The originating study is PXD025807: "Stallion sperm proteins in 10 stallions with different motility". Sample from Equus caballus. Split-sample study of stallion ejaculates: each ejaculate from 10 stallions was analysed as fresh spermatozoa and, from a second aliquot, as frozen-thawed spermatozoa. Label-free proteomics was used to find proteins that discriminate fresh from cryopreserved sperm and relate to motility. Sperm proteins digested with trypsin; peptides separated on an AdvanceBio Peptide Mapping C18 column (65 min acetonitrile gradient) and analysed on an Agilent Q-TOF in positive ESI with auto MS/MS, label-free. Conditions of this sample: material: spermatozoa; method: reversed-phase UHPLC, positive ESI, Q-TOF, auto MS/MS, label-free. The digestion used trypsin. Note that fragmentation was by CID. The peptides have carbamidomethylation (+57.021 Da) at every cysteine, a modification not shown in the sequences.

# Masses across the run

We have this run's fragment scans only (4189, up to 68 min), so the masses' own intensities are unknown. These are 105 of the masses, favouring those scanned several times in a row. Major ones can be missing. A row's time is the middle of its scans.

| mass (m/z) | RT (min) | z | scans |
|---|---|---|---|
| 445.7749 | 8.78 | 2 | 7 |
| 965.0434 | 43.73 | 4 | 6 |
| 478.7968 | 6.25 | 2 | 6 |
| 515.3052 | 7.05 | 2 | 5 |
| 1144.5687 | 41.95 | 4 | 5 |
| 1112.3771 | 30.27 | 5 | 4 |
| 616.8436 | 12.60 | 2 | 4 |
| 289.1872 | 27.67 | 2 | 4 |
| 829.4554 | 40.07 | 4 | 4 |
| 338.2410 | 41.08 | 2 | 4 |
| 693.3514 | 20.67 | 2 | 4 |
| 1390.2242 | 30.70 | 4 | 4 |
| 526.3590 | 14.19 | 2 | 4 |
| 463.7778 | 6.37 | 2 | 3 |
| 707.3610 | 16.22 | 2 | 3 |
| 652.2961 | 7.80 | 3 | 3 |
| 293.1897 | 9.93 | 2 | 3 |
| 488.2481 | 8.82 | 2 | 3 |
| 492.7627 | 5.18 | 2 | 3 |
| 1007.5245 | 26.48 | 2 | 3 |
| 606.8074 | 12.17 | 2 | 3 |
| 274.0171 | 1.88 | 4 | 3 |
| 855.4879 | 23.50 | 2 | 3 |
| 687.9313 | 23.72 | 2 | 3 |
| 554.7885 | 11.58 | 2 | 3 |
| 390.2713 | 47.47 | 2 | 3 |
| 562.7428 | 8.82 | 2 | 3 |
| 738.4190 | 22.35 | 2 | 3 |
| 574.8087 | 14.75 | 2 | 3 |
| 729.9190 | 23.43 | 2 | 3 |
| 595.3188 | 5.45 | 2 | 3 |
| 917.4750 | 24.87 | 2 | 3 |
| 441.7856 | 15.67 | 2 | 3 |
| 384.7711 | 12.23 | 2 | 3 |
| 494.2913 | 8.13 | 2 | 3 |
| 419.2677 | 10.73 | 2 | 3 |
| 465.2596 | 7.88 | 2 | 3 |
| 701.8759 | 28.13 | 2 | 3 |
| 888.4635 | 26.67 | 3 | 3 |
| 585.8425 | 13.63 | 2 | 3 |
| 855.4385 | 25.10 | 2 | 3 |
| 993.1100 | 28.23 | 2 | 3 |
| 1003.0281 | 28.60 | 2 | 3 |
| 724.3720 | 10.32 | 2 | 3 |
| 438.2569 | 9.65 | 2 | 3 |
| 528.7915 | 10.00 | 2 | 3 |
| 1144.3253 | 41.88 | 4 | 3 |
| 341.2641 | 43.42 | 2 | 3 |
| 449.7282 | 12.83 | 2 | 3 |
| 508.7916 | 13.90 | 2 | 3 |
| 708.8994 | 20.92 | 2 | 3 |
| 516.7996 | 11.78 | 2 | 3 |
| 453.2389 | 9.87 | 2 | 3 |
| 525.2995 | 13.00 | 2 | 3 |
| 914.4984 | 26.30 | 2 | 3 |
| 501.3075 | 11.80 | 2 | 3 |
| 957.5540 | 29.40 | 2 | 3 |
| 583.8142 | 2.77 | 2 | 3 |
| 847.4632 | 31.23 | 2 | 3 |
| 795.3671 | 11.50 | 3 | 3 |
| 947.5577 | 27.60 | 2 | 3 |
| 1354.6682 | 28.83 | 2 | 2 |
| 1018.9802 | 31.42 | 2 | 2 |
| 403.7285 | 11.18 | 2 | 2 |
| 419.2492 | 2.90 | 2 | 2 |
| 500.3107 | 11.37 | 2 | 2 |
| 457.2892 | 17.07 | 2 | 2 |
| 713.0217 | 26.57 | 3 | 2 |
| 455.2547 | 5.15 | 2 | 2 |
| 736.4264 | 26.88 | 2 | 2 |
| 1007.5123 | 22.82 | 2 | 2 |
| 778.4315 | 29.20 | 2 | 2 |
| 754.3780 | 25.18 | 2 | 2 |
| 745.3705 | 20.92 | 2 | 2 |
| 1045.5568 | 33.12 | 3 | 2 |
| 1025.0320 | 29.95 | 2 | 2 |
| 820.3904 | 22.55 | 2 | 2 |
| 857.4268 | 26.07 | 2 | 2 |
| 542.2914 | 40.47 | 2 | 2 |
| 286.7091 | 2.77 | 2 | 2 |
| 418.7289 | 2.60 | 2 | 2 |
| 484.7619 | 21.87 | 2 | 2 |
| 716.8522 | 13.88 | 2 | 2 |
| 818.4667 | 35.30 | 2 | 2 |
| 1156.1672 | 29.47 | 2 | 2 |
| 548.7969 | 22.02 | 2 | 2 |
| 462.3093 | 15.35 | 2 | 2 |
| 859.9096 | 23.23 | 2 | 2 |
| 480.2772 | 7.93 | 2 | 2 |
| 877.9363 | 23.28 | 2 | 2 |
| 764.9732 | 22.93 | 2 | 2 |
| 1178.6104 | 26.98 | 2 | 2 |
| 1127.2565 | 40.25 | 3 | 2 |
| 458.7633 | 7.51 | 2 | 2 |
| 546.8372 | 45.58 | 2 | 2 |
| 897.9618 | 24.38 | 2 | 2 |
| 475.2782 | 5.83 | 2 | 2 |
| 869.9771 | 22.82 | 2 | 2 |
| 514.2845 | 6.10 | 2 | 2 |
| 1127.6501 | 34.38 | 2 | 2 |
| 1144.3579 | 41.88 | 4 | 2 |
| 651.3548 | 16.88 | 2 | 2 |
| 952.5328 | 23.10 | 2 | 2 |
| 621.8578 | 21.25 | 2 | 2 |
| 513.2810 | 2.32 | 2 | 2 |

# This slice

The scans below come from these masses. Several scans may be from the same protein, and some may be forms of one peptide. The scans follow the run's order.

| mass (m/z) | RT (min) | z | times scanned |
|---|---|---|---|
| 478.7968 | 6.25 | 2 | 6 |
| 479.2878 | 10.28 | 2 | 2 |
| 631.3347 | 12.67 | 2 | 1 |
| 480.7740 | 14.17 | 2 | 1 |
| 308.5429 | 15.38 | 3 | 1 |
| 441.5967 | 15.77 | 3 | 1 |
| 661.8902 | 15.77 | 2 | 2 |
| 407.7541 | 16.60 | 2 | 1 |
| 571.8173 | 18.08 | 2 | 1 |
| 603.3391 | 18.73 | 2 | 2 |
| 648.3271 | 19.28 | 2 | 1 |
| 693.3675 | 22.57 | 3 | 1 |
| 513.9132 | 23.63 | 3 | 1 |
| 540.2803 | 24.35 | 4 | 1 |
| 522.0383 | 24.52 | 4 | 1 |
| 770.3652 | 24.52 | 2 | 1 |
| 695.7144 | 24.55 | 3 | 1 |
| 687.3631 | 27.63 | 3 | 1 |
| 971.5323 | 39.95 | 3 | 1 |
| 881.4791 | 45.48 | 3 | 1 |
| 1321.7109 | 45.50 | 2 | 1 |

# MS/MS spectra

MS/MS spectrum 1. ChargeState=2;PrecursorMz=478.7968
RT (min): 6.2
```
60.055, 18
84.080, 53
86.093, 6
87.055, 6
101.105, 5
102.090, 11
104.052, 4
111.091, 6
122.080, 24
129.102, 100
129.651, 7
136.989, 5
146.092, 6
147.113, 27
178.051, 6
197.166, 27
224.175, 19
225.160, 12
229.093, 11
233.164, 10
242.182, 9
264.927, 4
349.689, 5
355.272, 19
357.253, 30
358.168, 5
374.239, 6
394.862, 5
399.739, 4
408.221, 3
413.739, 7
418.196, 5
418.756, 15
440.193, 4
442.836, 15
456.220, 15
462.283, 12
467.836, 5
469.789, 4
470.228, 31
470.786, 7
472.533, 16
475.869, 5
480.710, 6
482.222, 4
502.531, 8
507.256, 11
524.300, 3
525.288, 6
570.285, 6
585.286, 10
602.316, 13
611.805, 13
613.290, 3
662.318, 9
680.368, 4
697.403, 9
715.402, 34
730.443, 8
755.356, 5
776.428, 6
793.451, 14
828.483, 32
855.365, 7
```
Proposed sequence: KLLNNNIK
Assignment confidence: 0.99
Could also be: none found
From: Sperm equatorial segment protein 1 (SPESP1, A0A3Q2HFA8)
Assigned peaks: y1-H2O = 129.102 | imm K-NH3 = 84.080 | y6 = 715.402 | y7 = 828.483 | y1 = 147.113 | b3 = 355.272 | b2-H2O = 224.175 | LNNN internal = 456.220 | b7-NH3 = 793.451 | y5 = 602.316 | b2-NH3 = 225.160 | y5-NH3 = 585.286 | b6 = 697.403 | b2 = 242.182 | y3 = 374.239 | imm N = 87.055 | a1 = 101.105 | y6-NH3 2+ = 349.689 | precursor-H2O 2+ = 469.789 | b6-NH3 = 680.368

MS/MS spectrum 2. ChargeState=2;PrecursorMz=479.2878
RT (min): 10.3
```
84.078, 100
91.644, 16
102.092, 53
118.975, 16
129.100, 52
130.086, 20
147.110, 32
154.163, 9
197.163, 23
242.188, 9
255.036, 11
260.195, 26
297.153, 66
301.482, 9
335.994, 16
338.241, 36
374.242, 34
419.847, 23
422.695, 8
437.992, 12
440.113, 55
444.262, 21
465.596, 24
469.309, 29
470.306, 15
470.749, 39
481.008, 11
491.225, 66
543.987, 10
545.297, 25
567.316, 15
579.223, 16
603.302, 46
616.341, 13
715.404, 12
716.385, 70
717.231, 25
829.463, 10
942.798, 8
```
Compared with scan 1, this peptide measures about 0.98 Da heavier. Shared peaks include that scan's b2, y1 and y3. Shifted by that mass: scan 1's y5 to 603.302, y6 to 716.385, y7 to 829.463.
Proposed sequence: KLLNN[Deamidated]NIK
Assignment confidence: 0.85
Could also be: KLLN[Deamidated]NNIK [0.10]; KLLNNN[Deamidated]IK [0.05]
The peaks do not settle the modification site.
From: Sperm equatorial segment protein 1 (SPESP1, A0A3Q2HFA8)
Assigned peaks, assuming the first: y6 = 716.385 | y1-H2O = 129.100 | y5 = 603.302 | b3-NH3 = 338.241 | y3 = 374.242 | y1 = 147.110 | b4 = 469.309 | y2 = 260.195 | y1-NH3 = 130.086 | b5-NH3 = 567.316 | y7 = 829.463 | b2 = 242.188

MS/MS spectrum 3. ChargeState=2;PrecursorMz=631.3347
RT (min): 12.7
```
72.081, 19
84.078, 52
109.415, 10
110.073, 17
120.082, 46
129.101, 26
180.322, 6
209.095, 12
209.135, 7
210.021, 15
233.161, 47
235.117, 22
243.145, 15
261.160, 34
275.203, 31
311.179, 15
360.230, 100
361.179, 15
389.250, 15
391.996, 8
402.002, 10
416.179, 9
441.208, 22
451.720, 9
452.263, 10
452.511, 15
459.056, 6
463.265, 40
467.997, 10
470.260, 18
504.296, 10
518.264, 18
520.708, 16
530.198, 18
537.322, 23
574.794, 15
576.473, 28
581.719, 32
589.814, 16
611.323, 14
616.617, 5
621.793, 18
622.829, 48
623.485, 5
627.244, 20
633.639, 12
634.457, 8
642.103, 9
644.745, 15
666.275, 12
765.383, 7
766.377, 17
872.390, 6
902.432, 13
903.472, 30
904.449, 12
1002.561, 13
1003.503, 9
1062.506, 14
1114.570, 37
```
Proposed sequence: LFVHNDFNKK
Assignment confidence: 0.99
Could also be: none found
From: tryptase (LOC100067932, F6UD89)
Assigned peaks: b3 = 360.230 | precursor-NH3 2+ = 622.829 | a2 = 233.161 | imm F = 120.082 | b2 = 261.160 | y2 = 275.203 | y1-H2O = 129.101 | imm V = 72.081 | imm H = 110.073 | y9 2+ = 574.794 | y3 = 389.250 | b2-H2O = 243.145 | b5 = 611.323 | y7 = 902.432 | y7 2+ = 451.720 | y6 = 765.383

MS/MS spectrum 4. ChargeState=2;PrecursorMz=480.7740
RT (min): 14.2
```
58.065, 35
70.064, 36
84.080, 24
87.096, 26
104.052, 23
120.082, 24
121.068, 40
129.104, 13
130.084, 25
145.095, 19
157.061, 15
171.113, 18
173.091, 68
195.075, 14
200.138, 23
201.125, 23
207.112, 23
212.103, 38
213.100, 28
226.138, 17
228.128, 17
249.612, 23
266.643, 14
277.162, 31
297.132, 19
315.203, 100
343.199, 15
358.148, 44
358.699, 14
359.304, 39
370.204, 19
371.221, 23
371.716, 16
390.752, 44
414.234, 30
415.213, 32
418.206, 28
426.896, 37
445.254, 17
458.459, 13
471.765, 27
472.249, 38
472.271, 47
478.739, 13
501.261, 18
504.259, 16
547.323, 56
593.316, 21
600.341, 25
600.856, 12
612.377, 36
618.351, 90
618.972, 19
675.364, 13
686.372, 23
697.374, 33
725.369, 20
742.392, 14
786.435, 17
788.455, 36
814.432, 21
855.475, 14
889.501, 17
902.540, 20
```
Proposed sequence: ATGLASTLAR
Assignment confidence: 0.95
Could also be: ATGIDSIRK [0.05]
The fragments do not clearly separate these candidates.
From: Sulfhydryl oxidase (GFER, A0A3Q2GZW8)
Assigned peaks, assuming the first: a4 = 315.203 | y6 = 618.351 | b2 = 173.091 | y5 = 547.323 | precursor-NH3 2+ = 472.271 | b3-H2O = 212.103 | y8 = 788.455 | b8-H2O = 697.374 | b5 = 414.234 | precursor-H2O 2+ = 471.765 | y6-H2O = 600.341 | a2 = 145.095 | b6 = 501.261 | b9 = 786.435 | y9 = 889.501 | y9 2+ = 445.254 | b4 = 343.199

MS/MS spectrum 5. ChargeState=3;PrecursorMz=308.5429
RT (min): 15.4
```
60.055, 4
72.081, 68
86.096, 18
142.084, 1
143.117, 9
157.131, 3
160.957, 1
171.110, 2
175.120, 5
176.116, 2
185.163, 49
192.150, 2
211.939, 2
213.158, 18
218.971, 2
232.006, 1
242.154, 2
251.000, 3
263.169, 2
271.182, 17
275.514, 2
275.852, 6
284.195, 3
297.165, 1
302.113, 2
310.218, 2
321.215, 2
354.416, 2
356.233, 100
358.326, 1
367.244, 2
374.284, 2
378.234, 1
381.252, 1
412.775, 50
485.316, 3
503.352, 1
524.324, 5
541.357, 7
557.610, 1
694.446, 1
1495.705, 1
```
Proposed sequence: VLAVPLRR
Assignment confidence: 0.95
Could also be: none found
From: H1.7 linker histone, pseudo (A0A9L0T5M4)
Assigned peaks: y6 2+ = 356.233 | imm V = 72.081 | y7 2+ = 412.775 | a2 = 185.163 | imm L/I = 86.096 | b2 = 213.158 | y4 2+ = 271.182 | y4 = 541.357 | y4-NH3 = 524.324 | y1 = 175.120 | b3 = 284.195 | PLR internal = 367.244

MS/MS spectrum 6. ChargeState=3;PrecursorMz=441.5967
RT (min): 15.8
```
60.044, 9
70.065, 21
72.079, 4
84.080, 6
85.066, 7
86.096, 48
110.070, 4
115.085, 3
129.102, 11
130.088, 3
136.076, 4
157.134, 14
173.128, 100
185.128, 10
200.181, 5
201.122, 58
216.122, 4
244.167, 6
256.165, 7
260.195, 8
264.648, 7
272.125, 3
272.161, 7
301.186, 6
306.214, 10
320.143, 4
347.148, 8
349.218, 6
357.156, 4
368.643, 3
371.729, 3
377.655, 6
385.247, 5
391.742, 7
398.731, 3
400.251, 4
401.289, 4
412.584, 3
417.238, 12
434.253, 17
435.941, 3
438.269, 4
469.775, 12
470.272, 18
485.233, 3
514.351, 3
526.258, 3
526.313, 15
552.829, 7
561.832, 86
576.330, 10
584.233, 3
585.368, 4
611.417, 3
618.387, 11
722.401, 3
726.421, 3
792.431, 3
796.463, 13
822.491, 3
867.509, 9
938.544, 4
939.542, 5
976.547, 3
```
Proposed sequence: SLALAAAAEHKLK
Assignment confidence: 0.99
Could also be: none found
From: Sperm equatorial segment protein 1 (SPESP1, A0A3Q2HFA8)
Assigned peaks: a2 = 173.128 | y11 2+ = 561.832 | b2 = 201.122 | imm L/I = 86.096 | y8 2+ = 434.253 | y10 2+ = 526.313 | LA-CO internal = 157.134 | y7 = 796.463 | y9 2+ = 469.775 | y1-H2O = 129.102 | y12 2+ = 618.387 | LA internal = 185.128 | a1 = 60.044 | y8 = 867.509 | y2 = 260.195 | b3 = 272.161 | y11-H2O 2+ = 552.829 | ALA internal = 256.165 | imm K-NH3 = 84.080 | a3 = 244.167 | b4 = 385.247 | imm H = 110.070 | b5-H2O = 438.269 | y9 = 938.544 | y12 3+ = 412.584 | AAE internal = 272.125 | y7 2+ = 398.731 | y1-NH3 = 130.088

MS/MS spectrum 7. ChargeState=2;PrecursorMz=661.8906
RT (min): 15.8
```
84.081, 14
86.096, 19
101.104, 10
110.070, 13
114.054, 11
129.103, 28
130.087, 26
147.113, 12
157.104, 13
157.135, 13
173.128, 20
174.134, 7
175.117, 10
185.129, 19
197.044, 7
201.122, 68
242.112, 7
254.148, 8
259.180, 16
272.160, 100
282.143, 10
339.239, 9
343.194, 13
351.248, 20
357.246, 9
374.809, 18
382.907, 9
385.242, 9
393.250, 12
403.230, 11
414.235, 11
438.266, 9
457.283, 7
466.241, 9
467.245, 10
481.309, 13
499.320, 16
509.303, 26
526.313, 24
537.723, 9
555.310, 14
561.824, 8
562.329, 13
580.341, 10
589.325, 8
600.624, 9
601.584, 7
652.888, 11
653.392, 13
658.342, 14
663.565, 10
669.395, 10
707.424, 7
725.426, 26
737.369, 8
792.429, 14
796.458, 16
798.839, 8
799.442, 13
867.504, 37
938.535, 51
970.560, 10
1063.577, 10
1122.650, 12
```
The same neutral mass as scan 6, at another charge and at about the same time. Shared peaks include that scan's b2, b3, b4, y7, y8, y9, y10 2+ and y11 2+.
Proposed sequence: SLALAAAAEHKLK
Assignment confidence: 0.99
Could also be: none found
From: Sperm equatorial segment protein 1 (SPESP1, A0A3Q2HFA8)
Assigned peaks: b3 = 272.160 | b2 = 201.122 | y9 = 938.535 | y8 = 867.504 | y1-H2O = 129.103 | y6 = 725.426 | b6-H2O = 509.303 | y1-NH3 = 130.087 | y10 2+ = 526.313 | a2 = 173.128 | LA internal = 185.129 | imm L/I = 86.096 | y7 = 796.458 | imm K-NH3 = 84.081 | precursor-NH3 2+ = 653.392 | imm H = 110.070 | y11 = 1122.650 | y1 = 147.113 | precursor-H2O 2+ = 652.888 | b7-H2O = 580.341 | b8 = 669.395 | b11 = 1063.577 | b4 = 385.242 | AEHK internal = 466.241 | a4 = 357.246 | b5-H2O = 438.266 | y11 2+ = 561.824 | b3-H2O = 254.148 | y6-H2O = 707.424

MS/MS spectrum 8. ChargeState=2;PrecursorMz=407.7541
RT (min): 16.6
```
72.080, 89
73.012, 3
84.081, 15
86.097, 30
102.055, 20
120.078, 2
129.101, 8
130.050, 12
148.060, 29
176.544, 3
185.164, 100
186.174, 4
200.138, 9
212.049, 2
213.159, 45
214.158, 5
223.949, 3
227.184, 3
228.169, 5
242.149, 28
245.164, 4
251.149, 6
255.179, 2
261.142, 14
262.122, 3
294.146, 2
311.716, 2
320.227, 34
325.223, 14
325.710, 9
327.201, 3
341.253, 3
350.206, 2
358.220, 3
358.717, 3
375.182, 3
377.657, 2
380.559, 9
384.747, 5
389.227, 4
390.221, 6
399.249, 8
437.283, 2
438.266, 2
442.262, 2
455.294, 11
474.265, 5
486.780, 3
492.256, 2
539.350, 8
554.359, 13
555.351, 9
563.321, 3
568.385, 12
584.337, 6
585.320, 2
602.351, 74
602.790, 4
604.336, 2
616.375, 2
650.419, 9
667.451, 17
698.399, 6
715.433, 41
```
Proposed sequence: VLKVNLE
Assignment confidence: 0.98
Could also be: none found
From: Dpy-19 like 2 (DPY19L2, A0A3Q2GVU4)
Assigned peaks: a2 = 185.164 | imm V = 72.080 | y5 = 602.351 | b2 = 213.159 | y6 = 715.433 | imm L/I = 86.097 | y1 = 148.060 | imm E = 102.055 | b6 = 667.451 | imm K-NH3 = 84.081 | y2 = 261.142 | b6-H2O 2+ = 325.223 | b5 = 554.359 | y1-H2O = 130.050 | LKVN internal = 455.294 | b6-NH3 2+ = 325.710 | b6-NH3 = 650.419 | precursor-NH3 2+ = 399.249 | y5-H2O = 584.337 | y6-NH3 = 698.399 | KV internal = 228.169 | y6 2+ = 358.220 | VNL internal = 327.201 | b3 = 341.253 | y3 = 375.182 | y5-NH3 = 585.320

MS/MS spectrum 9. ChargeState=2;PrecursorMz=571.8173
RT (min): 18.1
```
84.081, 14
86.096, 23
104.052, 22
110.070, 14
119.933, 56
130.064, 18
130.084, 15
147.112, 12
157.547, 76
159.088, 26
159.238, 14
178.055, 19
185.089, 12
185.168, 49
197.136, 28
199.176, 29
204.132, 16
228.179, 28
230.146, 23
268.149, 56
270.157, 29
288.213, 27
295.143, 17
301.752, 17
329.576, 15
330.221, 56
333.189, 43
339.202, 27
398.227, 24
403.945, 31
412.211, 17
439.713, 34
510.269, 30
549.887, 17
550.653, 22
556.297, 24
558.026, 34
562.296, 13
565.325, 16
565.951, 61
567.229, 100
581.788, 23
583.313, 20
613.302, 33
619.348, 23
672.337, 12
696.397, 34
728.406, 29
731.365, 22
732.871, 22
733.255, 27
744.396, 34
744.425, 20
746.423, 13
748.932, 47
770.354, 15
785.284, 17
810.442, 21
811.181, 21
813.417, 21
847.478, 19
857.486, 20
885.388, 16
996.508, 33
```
Proposed sequence: RLEPSLNWK
Assignment confidence: 0.90
Could also be: none found
From: Outer dynein arm-docking complex subunit 2 (ODAD2, F6UYH7)
Assigned peaks: y2 = 333.189 | b6 = 696.397 | y6 = 744.396 | b8 = 996.508 | imm W = 159.088 | imm L/I = 86.096 | b7 = 810.442 | b5 = 583.313 | y1-NH3 = 130.084 | imm K-NH3 = 84.081 | y1 = 147.112

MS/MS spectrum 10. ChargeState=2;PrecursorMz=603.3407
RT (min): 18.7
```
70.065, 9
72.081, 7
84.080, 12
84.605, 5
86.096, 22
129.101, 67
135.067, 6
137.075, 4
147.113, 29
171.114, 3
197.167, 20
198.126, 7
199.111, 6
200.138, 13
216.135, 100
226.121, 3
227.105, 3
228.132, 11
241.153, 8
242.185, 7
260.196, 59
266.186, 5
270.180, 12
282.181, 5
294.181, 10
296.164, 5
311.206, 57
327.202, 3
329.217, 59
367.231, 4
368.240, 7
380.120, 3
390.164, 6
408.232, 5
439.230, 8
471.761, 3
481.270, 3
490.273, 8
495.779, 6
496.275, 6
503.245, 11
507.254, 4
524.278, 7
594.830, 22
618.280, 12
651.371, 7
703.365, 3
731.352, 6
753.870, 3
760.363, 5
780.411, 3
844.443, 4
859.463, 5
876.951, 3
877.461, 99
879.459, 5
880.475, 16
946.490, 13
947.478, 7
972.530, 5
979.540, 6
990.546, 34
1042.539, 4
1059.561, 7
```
Proposed sequence: SKLPEYLDIK
Assignment confidence: 0.99
Could also be: none found
From: Sperm equatorial segment protein 1 (SPESP1, A0A3Q2HFA8)
Assigned peaks: b2 = 216.135 | y7 = 877.461 | y1-H2O = 129.101 | y2 = 260.196 | b3 = 329.217 | b3-H2O = 311.206 | y8 = 990.546 | y1 = 147.113 | precursor-NH3 2+ = 594.830 | imm L/I = 86.096 | b8 = 946.490 | imm K-NH3 = 84.080 | LPEY internal = 503.245 | imm P = 70.065 | y7 2+ = 439.230 | b2-H2O = 198.126 | b9 = 1059.561 | y2-H2O = 242.185 | y5 = 651.371 | b2-NH3 = 199.111 | PEY internal = 390.164 | y8 2+ = 495.779 | y8-H2O = 972.530 | y7-H2O = 859.463 | b9-NH3 = 1042.539 | y6 = 780.411

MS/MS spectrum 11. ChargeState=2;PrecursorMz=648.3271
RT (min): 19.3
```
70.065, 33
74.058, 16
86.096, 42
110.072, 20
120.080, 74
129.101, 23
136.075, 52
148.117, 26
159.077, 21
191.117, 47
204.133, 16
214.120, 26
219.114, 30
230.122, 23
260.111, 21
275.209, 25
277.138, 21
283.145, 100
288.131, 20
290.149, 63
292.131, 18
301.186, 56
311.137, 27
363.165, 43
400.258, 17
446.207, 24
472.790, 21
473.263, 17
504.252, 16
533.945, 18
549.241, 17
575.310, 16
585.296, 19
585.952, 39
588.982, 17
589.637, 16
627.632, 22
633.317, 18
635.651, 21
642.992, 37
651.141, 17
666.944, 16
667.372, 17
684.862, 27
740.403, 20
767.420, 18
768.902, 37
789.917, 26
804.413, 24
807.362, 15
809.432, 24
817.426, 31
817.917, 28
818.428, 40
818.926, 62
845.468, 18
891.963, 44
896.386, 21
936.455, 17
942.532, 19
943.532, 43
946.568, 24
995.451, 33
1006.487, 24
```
Proposed sequence: FAAAMGVPEVPGK with a sodium ion in place of a proton (+21.982 Da) (unlocalised)
Assignment confidence: 0.90
Could also be: none found
From: Isoaspartyl peptidase/L-asparaginase (ASRGL1, F6R089)
Assigned peaks: imm F = 120.080 | b3 = 290.149 | y3 = 301.186 | a2 = 191.117 | imm P = 70.065 | b10 = 995.451 | b2 = 219.114 | y8 = 804.413 | y10 = 1006.487 | y1-H2O = 129.101 | b9 = 896.386 | y4 = 400.258 | b6 = 549.241 | y2 = 204.133

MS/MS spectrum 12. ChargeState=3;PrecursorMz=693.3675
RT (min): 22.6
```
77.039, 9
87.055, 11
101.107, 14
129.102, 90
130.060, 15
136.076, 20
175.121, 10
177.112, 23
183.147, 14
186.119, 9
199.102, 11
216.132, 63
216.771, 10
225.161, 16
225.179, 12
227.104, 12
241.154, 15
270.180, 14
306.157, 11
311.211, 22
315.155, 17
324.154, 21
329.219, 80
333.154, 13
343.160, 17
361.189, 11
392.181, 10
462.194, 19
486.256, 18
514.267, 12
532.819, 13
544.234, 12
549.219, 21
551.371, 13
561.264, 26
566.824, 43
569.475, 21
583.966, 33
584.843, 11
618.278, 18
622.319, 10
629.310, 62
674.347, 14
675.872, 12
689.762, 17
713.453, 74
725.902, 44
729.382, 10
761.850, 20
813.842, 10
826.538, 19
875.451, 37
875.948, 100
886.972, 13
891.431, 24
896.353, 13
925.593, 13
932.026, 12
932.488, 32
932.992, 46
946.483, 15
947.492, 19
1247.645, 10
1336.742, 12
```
Relative to scan 10, this peptide measures about 872.41 Da heavier. The peaks in common include that scan's b2, b3 and b8. Moved by the same mass, divided by the ion's charge: that scan's y7 2+ to 875.451 (y14 2+ here).
Proposed sequence: SKLPEYLDIKYVPPEMR
Assignment confidence: 0.99
Could also be: none found
From: Sperm equatorial segment protein 1 (SPESP1, A0A3Q2HFA8)
Assigned peaks: b3 = 329.219 | b2 = 216.132 | y5 = 629.310 | y14 2+ = 875.451 | y14 3+ = 583.966 | y7 = 891.431 | b3-H2O = 311.211 | PPE internal = 324.154 | imm Y = 136.076 | PEYLD internal = 618.278 | y5 2+ = 315.155 | b8 = 946.483 | imm K = 101.107 | b15 2+ = 886.972 | b11 2+ = 675.872 | y2 = 306.157 | y1 = 175.121 | y10 = 1247.645 | YLD internal = 392.181

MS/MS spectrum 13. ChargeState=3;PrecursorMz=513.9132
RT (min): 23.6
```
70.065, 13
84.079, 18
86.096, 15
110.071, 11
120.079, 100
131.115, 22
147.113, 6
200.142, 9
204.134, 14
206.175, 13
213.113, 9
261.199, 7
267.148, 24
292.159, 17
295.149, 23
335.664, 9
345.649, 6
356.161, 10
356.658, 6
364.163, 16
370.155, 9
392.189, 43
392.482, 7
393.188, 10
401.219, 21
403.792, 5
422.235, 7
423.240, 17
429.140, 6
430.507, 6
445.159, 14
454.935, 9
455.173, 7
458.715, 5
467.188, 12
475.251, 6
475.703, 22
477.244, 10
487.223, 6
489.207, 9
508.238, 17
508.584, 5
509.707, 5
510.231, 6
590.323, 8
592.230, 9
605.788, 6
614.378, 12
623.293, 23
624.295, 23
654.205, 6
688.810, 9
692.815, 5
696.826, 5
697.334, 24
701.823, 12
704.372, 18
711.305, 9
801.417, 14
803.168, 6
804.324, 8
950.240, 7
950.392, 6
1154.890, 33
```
Proposed sequence: FFCHFPNLLCGK
Assignment confidence: 0.99
Could also be: none found
From: Disintegrin and metalloproteinase domain-containing protein 5-like (A0A3Q2LQL9)
Assigned peaks: imm F = 120.079 | a2 = 267.148 | b2 = 295.149 | y10 2+ = 623.293 | b7 2+ = 475.703 | y7 2+ = 401.219 | y6 = 704.372 | precursor-NH3 3+ = 508.238 | y3 = 364.163 | imm L/I = 86.096 | FCH internal = 445.159 | y2 = 204.134 | y7 = 801.417 | imm P = 70.065 | b7-NH3 2+ = 467.188 | imm H = 110.071 | y4 = 477.244 | b4 = 592.230 | b11-NH3 2+ = 688.810 | b5 2+ = 370.155 | y5 = 590.323 | b3 = 455.173 | b7 = 950.392 | y1 = 147.113 | y11 2+ = 696.826

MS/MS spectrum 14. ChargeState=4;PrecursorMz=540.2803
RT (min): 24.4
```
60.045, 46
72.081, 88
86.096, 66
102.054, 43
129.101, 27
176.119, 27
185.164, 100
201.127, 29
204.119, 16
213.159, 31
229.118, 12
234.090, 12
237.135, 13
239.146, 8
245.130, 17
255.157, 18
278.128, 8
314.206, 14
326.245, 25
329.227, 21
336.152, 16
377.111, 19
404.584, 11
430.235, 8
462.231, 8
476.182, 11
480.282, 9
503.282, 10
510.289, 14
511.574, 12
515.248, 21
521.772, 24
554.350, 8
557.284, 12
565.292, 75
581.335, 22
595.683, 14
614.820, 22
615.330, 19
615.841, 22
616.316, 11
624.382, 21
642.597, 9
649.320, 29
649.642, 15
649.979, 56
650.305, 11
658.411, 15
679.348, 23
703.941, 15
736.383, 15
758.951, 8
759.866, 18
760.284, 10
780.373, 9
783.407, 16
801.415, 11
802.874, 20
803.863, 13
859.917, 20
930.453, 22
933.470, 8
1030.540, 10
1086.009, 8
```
Proposed sequence: LVLDLSCEVSLLKSECHR
Assignment confidence: 0.90
Could also be: none found
From: Zona pellucida binding protein (ZPBP, A0A3Q2GWC0)
Assigned peaks: a2 = 185.164 | imm V = 72.081 | y9 2+ = 565.292 | imm L/I = 86.096 | imm S = 60.045 | imm E = 102.054 | b2 = 213.159 | y16 3+ = 649.320 | b3 = 326.245 | y8 2+ = 521.772 | y11 2+ = 679.348 | b8 = 930.453 | y10 2+ = 614.820 | y13 2+ = 802.874 | SCE internal = 377.111 | b7-H2O = 783.407 | SLL internal = 314.206 | LD internal = 229.118 | DLSC internal = 476.182 | b7 = 801.415 | b5 = 554.350

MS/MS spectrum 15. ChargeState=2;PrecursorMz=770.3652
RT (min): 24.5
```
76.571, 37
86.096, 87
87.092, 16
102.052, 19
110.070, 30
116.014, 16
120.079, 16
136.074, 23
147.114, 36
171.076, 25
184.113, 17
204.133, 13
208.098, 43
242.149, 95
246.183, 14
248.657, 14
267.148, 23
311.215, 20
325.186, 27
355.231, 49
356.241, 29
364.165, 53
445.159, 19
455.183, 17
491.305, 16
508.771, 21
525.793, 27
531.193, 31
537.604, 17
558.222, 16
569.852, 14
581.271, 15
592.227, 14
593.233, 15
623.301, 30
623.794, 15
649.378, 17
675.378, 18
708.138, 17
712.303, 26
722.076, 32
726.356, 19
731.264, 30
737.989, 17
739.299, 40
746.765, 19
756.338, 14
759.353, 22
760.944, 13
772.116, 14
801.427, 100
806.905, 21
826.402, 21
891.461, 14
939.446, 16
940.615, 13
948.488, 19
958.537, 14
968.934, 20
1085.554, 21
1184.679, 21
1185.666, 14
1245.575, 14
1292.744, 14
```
The same neutral mass as scan 13, in a different charge state. Recurring here: that scan's b3, b4, y1, y2, y3, y7 and y10 2+.
Proposed sequence: FFCHFPNLLCGK
Assignment confidence: 0.99
Could also be: none found
From: Disintegrin and metalloproteinase domain-containing protein 5-like (A0A3Q2LQL9)
Assigned peaks: y7 = 801.427 | imm L/I = 86.096 | y3 = 364.165 | b5 = 739.299 | y1 = 147.114 | y10 2+ = 623.301 | imm H = 110.070 | PNL internal = 325.186 | a2 = 267.148 | y9 = 1085.554 | y8 = 948.488 | b3 = 455.183 | imm F = 120.079 | y10 = 1245.575 | b4 = 592.227 | y2 = 204.133

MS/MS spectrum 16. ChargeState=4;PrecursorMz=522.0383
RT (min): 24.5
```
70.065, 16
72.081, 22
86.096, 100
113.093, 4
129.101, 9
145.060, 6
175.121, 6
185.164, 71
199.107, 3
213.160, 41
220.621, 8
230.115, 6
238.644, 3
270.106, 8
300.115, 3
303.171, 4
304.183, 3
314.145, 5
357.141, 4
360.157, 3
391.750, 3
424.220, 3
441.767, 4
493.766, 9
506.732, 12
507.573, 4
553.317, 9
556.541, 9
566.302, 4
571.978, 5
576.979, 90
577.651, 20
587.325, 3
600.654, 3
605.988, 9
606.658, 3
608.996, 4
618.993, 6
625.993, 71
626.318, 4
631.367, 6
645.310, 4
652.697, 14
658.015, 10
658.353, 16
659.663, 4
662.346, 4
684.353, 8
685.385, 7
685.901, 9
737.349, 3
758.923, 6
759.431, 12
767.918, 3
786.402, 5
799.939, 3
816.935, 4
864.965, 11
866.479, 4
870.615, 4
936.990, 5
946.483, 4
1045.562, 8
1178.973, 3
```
Proposed sequence: IVGSPDFPVKVYVMLHQR
Assignment confidence: 0.99
Could also be: none found
From: Zona pellucida binding protein (ZPBP, A0A3Q2GWC0)
Assigned peaks: imm L/I = 86.096 | y14 3+ = 576.979 | a2 = 185.164 | b2 = 213.160 | imm V = 72.081 | imm P = 70.065 | y17 3+ M+1 = 658.353 | y14 2+ = 864.965 | y17 3+ = 658.015 | y4 = 553.317 | y15 3+ = 605.988 | y17 4+ = 493.766 | y8 = 1045.562 | y5 = 684.353 | y3 2+ = 220.621 | y11 2+ = 685.385 | y1 = 175.121 | GS internal = 145.060 | y12 2+ = 758.923 | y16 2+ = 936.990 | y7 = 946.483 | GSPD internal = 357.141 | y9 2+ = 587.325 | SPD internal = 300.115 | PDF internal = 360.157

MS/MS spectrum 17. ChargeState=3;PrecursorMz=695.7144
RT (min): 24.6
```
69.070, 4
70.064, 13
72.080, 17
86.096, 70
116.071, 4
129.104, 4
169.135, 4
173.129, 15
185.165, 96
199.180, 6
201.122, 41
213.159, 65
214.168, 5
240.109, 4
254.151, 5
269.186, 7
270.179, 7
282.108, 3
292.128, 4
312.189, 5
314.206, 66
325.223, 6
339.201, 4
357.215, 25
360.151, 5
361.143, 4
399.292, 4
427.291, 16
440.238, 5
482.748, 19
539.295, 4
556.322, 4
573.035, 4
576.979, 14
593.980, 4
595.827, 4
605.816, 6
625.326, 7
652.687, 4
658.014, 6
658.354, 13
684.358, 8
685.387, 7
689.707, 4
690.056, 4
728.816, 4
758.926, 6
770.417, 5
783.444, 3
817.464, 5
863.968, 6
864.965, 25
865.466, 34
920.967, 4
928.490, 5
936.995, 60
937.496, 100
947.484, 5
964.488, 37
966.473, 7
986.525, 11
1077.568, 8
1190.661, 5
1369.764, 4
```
The same neutral mass as scan 16, at another charge and at about the same time. The peaks in common include that scan's b2, y5, y11 2+, y12 2+, y14 2+ and y16 2+.
Proposed sequence: IVGSPDFPVKVYVMLHQR
Assignment confidence: 0.99
Could also be: none found
From: Zona pellucida binding protein (ZPBP, A0A3Q2GWC0)
Assigned peaks: y16 2+ M+1 = 937.496 | a2 = 185.165 | imm L/I = 86.096 | b2 = 213.159 | y16 2+ = 936.995 | y14 2+ M+1 = 865.466 | b4 = 357.215 | y14 2+ = 864.965 | imm V = 72.080 | imm P = 70.064 | y17 2+ = 986.525 | y5 = 684.358 | b3 = 270.179 | y11 2+ = 685.387 | y12 2+ = 758.926 | PVK internal = 325.223 | y3 = 440.238 | b17-NH3 2+ = 947.484 | y16-NH3 2+ = 928.490 | y11 = 1369.764 | b4-H2O = 339.201 | precursor-H2O 3+ = 689.707 | y6 = 783.444

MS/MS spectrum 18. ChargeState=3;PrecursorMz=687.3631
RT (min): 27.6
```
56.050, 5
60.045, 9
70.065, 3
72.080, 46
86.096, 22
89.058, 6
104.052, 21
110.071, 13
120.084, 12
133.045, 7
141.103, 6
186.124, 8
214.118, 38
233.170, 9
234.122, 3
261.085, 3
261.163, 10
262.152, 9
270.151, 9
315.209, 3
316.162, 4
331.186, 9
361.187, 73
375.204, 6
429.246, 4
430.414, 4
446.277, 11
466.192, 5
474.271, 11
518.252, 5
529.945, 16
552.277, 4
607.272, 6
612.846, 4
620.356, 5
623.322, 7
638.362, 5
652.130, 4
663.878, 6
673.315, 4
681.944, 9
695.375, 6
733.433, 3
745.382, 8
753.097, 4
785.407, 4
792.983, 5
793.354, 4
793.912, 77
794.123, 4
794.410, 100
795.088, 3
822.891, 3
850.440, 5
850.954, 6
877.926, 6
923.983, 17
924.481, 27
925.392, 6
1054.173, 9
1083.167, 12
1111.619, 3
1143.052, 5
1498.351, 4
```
Proposed sequence: VNFIPGLRVDGMDVLCVR
Assignment confidence: 0.90
Could also be: none found
From: Pyruvate dehydrogenase E1 component subunit alpha (PDHA2, A0A5F5PZG6)
Assigned peaks: y14 2+ M+1 = 794.410 | y14 2+ = 793.912 | b3 = 361.187 | imm V = 72.080 | b2 = 214.118 | y16 2+ M+1 = 924.481 | imm L/I = 86.096 | imm M = 104.052 | y16 2+ = 923.983 | a4 = 446.277 | b4 = 474.271 | a2 = 186.124 | y13 2+ = 745.382 | NFI internal = 375.204 | PGLRVD internal = 638.362 | y15 2+ = 850.440 | y14-NH3 2+ = 785.407 | b10 = 1111.619 | imm P = 70.065

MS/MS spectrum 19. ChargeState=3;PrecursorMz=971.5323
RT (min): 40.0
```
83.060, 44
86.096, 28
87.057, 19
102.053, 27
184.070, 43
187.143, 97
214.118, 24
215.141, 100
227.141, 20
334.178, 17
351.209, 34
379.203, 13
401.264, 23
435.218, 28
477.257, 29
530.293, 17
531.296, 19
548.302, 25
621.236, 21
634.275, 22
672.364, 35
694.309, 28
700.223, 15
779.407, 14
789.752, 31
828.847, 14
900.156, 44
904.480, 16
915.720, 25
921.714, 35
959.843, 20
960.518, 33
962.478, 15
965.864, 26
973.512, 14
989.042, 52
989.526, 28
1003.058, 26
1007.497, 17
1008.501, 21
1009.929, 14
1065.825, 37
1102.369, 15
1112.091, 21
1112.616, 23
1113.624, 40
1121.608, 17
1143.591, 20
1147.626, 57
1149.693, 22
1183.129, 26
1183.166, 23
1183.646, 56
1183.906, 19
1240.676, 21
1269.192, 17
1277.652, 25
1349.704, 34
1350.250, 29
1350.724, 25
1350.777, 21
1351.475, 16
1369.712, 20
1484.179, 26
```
Proposed sequence: TIYGIAAFVGILHWIHLVTLFENER
Assignment confidence: 0.90
Could also be: none found
From: Dpy-19 like 2 (DPY19L2, A0A3Q2GVU4)
Assigned peaks: b2 = 215.141 | a2 = 187.143 | y19 2+ = 1147.626 | b21 2+ = 1183.646 | y16 2+ = 989.042 | b7-H2O = 672.364 | y23 2+ = 1349.704 | y15 2+ = 960.518 | b4 = 435.218 | imm L/I = 86.096 | y5 = 694.309 | imm E = 102.053 | y20 2+ = 1183.129 | b18 2+ = 1003.058 | precursor-NH3 3+ = 965.864 | b5 = 548.302 | y18 2+ = 1112.091 | y8 M+1 = 1008.501 | b24 2+ = 1369.712 | y8 = 1007.497 | b5-H2O = 530.293

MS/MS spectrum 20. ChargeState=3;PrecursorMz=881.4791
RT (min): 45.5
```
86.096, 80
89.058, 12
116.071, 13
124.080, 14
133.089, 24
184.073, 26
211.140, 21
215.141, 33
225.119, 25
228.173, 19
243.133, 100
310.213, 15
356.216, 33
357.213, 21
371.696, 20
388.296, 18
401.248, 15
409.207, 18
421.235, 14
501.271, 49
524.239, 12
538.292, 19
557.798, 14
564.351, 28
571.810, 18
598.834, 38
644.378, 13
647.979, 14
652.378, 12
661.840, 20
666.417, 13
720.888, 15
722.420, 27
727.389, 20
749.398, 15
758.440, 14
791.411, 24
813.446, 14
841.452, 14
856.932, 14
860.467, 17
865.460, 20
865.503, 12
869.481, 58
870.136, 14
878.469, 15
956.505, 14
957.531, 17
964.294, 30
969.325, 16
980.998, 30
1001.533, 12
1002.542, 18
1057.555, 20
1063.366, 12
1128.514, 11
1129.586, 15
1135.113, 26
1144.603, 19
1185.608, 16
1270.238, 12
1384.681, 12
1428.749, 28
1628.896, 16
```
Proposed sequence: ELIPLVAFMTVAATGATSFALYSLR
Assignment confidence: 0.90
Could also be: none found
From: Chromosome 1 C15orf48 homolog (A0A9R1SP88)
Assigned peaks: b2 = 243.133 | imm L/I = 86.096 | y7 = 869.481 | b3 = 356.216 | a2 = 215.141 | y19-NH3 2+ = 980.998 | y14 = 1428.749 | y6 = 722.420 | y22-H2O 2+ = 1135.113 | b2-H2O = 225.119 | y9 = 1057.555 | y4 = 538.292 | y16 = 1628.896 | y11 = 1185.608 | PLV internal = 310.213 | y8 = 956.505 | b8-H2O = 865.503

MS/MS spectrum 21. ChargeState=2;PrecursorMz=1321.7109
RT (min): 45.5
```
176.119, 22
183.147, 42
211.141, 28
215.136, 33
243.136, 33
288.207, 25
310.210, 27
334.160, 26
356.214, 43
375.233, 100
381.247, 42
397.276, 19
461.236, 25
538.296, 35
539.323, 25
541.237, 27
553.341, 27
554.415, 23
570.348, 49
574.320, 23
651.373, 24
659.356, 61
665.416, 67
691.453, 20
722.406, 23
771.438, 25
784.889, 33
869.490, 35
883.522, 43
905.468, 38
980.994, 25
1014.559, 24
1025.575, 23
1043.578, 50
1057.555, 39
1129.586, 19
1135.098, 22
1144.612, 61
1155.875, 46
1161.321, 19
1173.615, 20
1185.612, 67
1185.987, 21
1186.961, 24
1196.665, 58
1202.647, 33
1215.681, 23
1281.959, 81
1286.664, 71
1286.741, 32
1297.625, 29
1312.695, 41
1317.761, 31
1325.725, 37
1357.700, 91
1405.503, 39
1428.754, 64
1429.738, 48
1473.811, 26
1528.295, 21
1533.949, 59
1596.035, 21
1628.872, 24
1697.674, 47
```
Same neutral mass as scan 20, at another charge and at about the same time. Recurring here: scan 20's b3, y4, y6, y7, y9, y11, y14 and y16.
Proposed sequence: ELIPLVAFMTVAATGATSFALYSLR
Assignment confidence: 0.98
Could also be: none found
From: Chromosome 1 C15orf48 homolog (A0A9R1SP88)
Assigned peaks: y3 = 375.233 | y13 = 1357.700 | y12 = 1286.664 | b6 = 665.416 | y11 = 1185.612 | y14 = 1428.754 | PLVAFM internal = 659.356 | b11-H2O = 1196.665 | b3 = 356.214 | b8 = 883.522 | PLVA internal = 381.247 | IP-CO internal = 183.147 | precursor-H2O 2+ = 1312.695 | y9 = 1057.555 | y7 = 869.490 | y4 = 538.296 | a2 = 215.136 | b2 = 243.136 | IP internal = 211.141 | PLV internal = 310.210 | y2 = 288.207 | y19-NH3 2+ = 980.994 | y16 = 1628.872 | y5 = 651.373 | b9 = 1014.559 | y6 = 722.406 | y22-H2O 2+ = 1135.098

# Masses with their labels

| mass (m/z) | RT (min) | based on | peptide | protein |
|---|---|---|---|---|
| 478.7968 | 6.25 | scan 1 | KLLNNNIK | SPESP1 |
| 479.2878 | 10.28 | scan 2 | KLLNN[Deamidated]NIK (site uncertain) | SPESP1 |
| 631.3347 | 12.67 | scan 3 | LFVHNDFNKK | tryptase (F6UD89) |
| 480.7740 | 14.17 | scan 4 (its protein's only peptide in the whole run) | ATGLASTLAR | GFER (rests on one peptide) |
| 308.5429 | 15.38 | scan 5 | VLAVPLRR | H1.7 linker histone, pseudo (A0A9L0T5M4) |
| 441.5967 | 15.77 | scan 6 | SLALAAAAEHKLK | SPESP1 |
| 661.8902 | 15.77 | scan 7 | SLALAAAAEHKLK | SPESP1 |
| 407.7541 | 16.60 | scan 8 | VLKVNLE | DPY19L2 |
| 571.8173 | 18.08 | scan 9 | RLEPSLNWK | ODAD2 |
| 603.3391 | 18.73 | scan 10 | SKLPEYLDIK | SPESP1 |
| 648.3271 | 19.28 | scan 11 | FAAAMGVPEVPGK plus a sodium ion in place of a proton (+21.982 Da), site not determined | ASRGL1 |
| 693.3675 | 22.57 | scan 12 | SKLPEYLDIKYVPPEMR | SPESP1 |
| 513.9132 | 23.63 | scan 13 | FFCHFPNLLCGK | Disintegrin and metalloproteinase domain-containing protein 5-like (A0A3Q2LQL9) |
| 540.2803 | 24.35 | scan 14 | LVLDLSCEVSLLKSECHR | ZPBP |
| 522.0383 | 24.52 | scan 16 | IVGSPDFPVKVYVMLHQR | ZPBP |
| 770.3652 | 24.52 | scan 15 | FFCHFPNLLCGK | Disintegrin and metalloproteinase domain-containing protein 5-like (A0A3Q2LQL9) |
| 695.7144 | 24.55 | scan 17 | IVGSPDFPVKVYVMLHQR | ZPBP |
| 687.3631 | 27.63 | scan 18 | VNFIPGLRVDGMDVLCVR | PDHA2 |
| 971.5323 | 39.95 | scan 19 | TIYGIAAFVGILHWIHLVTLFENER | DPY19L2 |
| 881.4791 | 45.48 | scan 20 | ELIPLVAFMTVAATGATSFALYSLR | Chromosome 1 C15orf48 homolog (A0A9R1SP88) |
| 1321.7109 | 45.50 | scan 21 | ELIPLVAFMTVAATGATSFALYSLR | Chromosome 1 C15orf48 homolog (A0A9R1SP88) |

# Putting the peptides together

- Scans 1, 2, 6, 7, 10 and 12: 4 peptides of Sperm equatorial segment protein 1 (SPESP1, A0A3Q2HFA8). These scans cover residues 253-265, 297-313 and 340-347 of its 355 residues.
- Scans 8 and 19: 2 peptides of Dpy-19 like 2 (DPY19L2, A0A3Q2GVU4). These scans cover residues 122-146 and 768-774 of its 774 residues.
- Scans 14, 16 and 17: 2 peptides of Zona pellucida binding protein (ZPBP, A0A3Q2GWC0). These scans cover residues 195-212 and 333-350 of its 497 residues.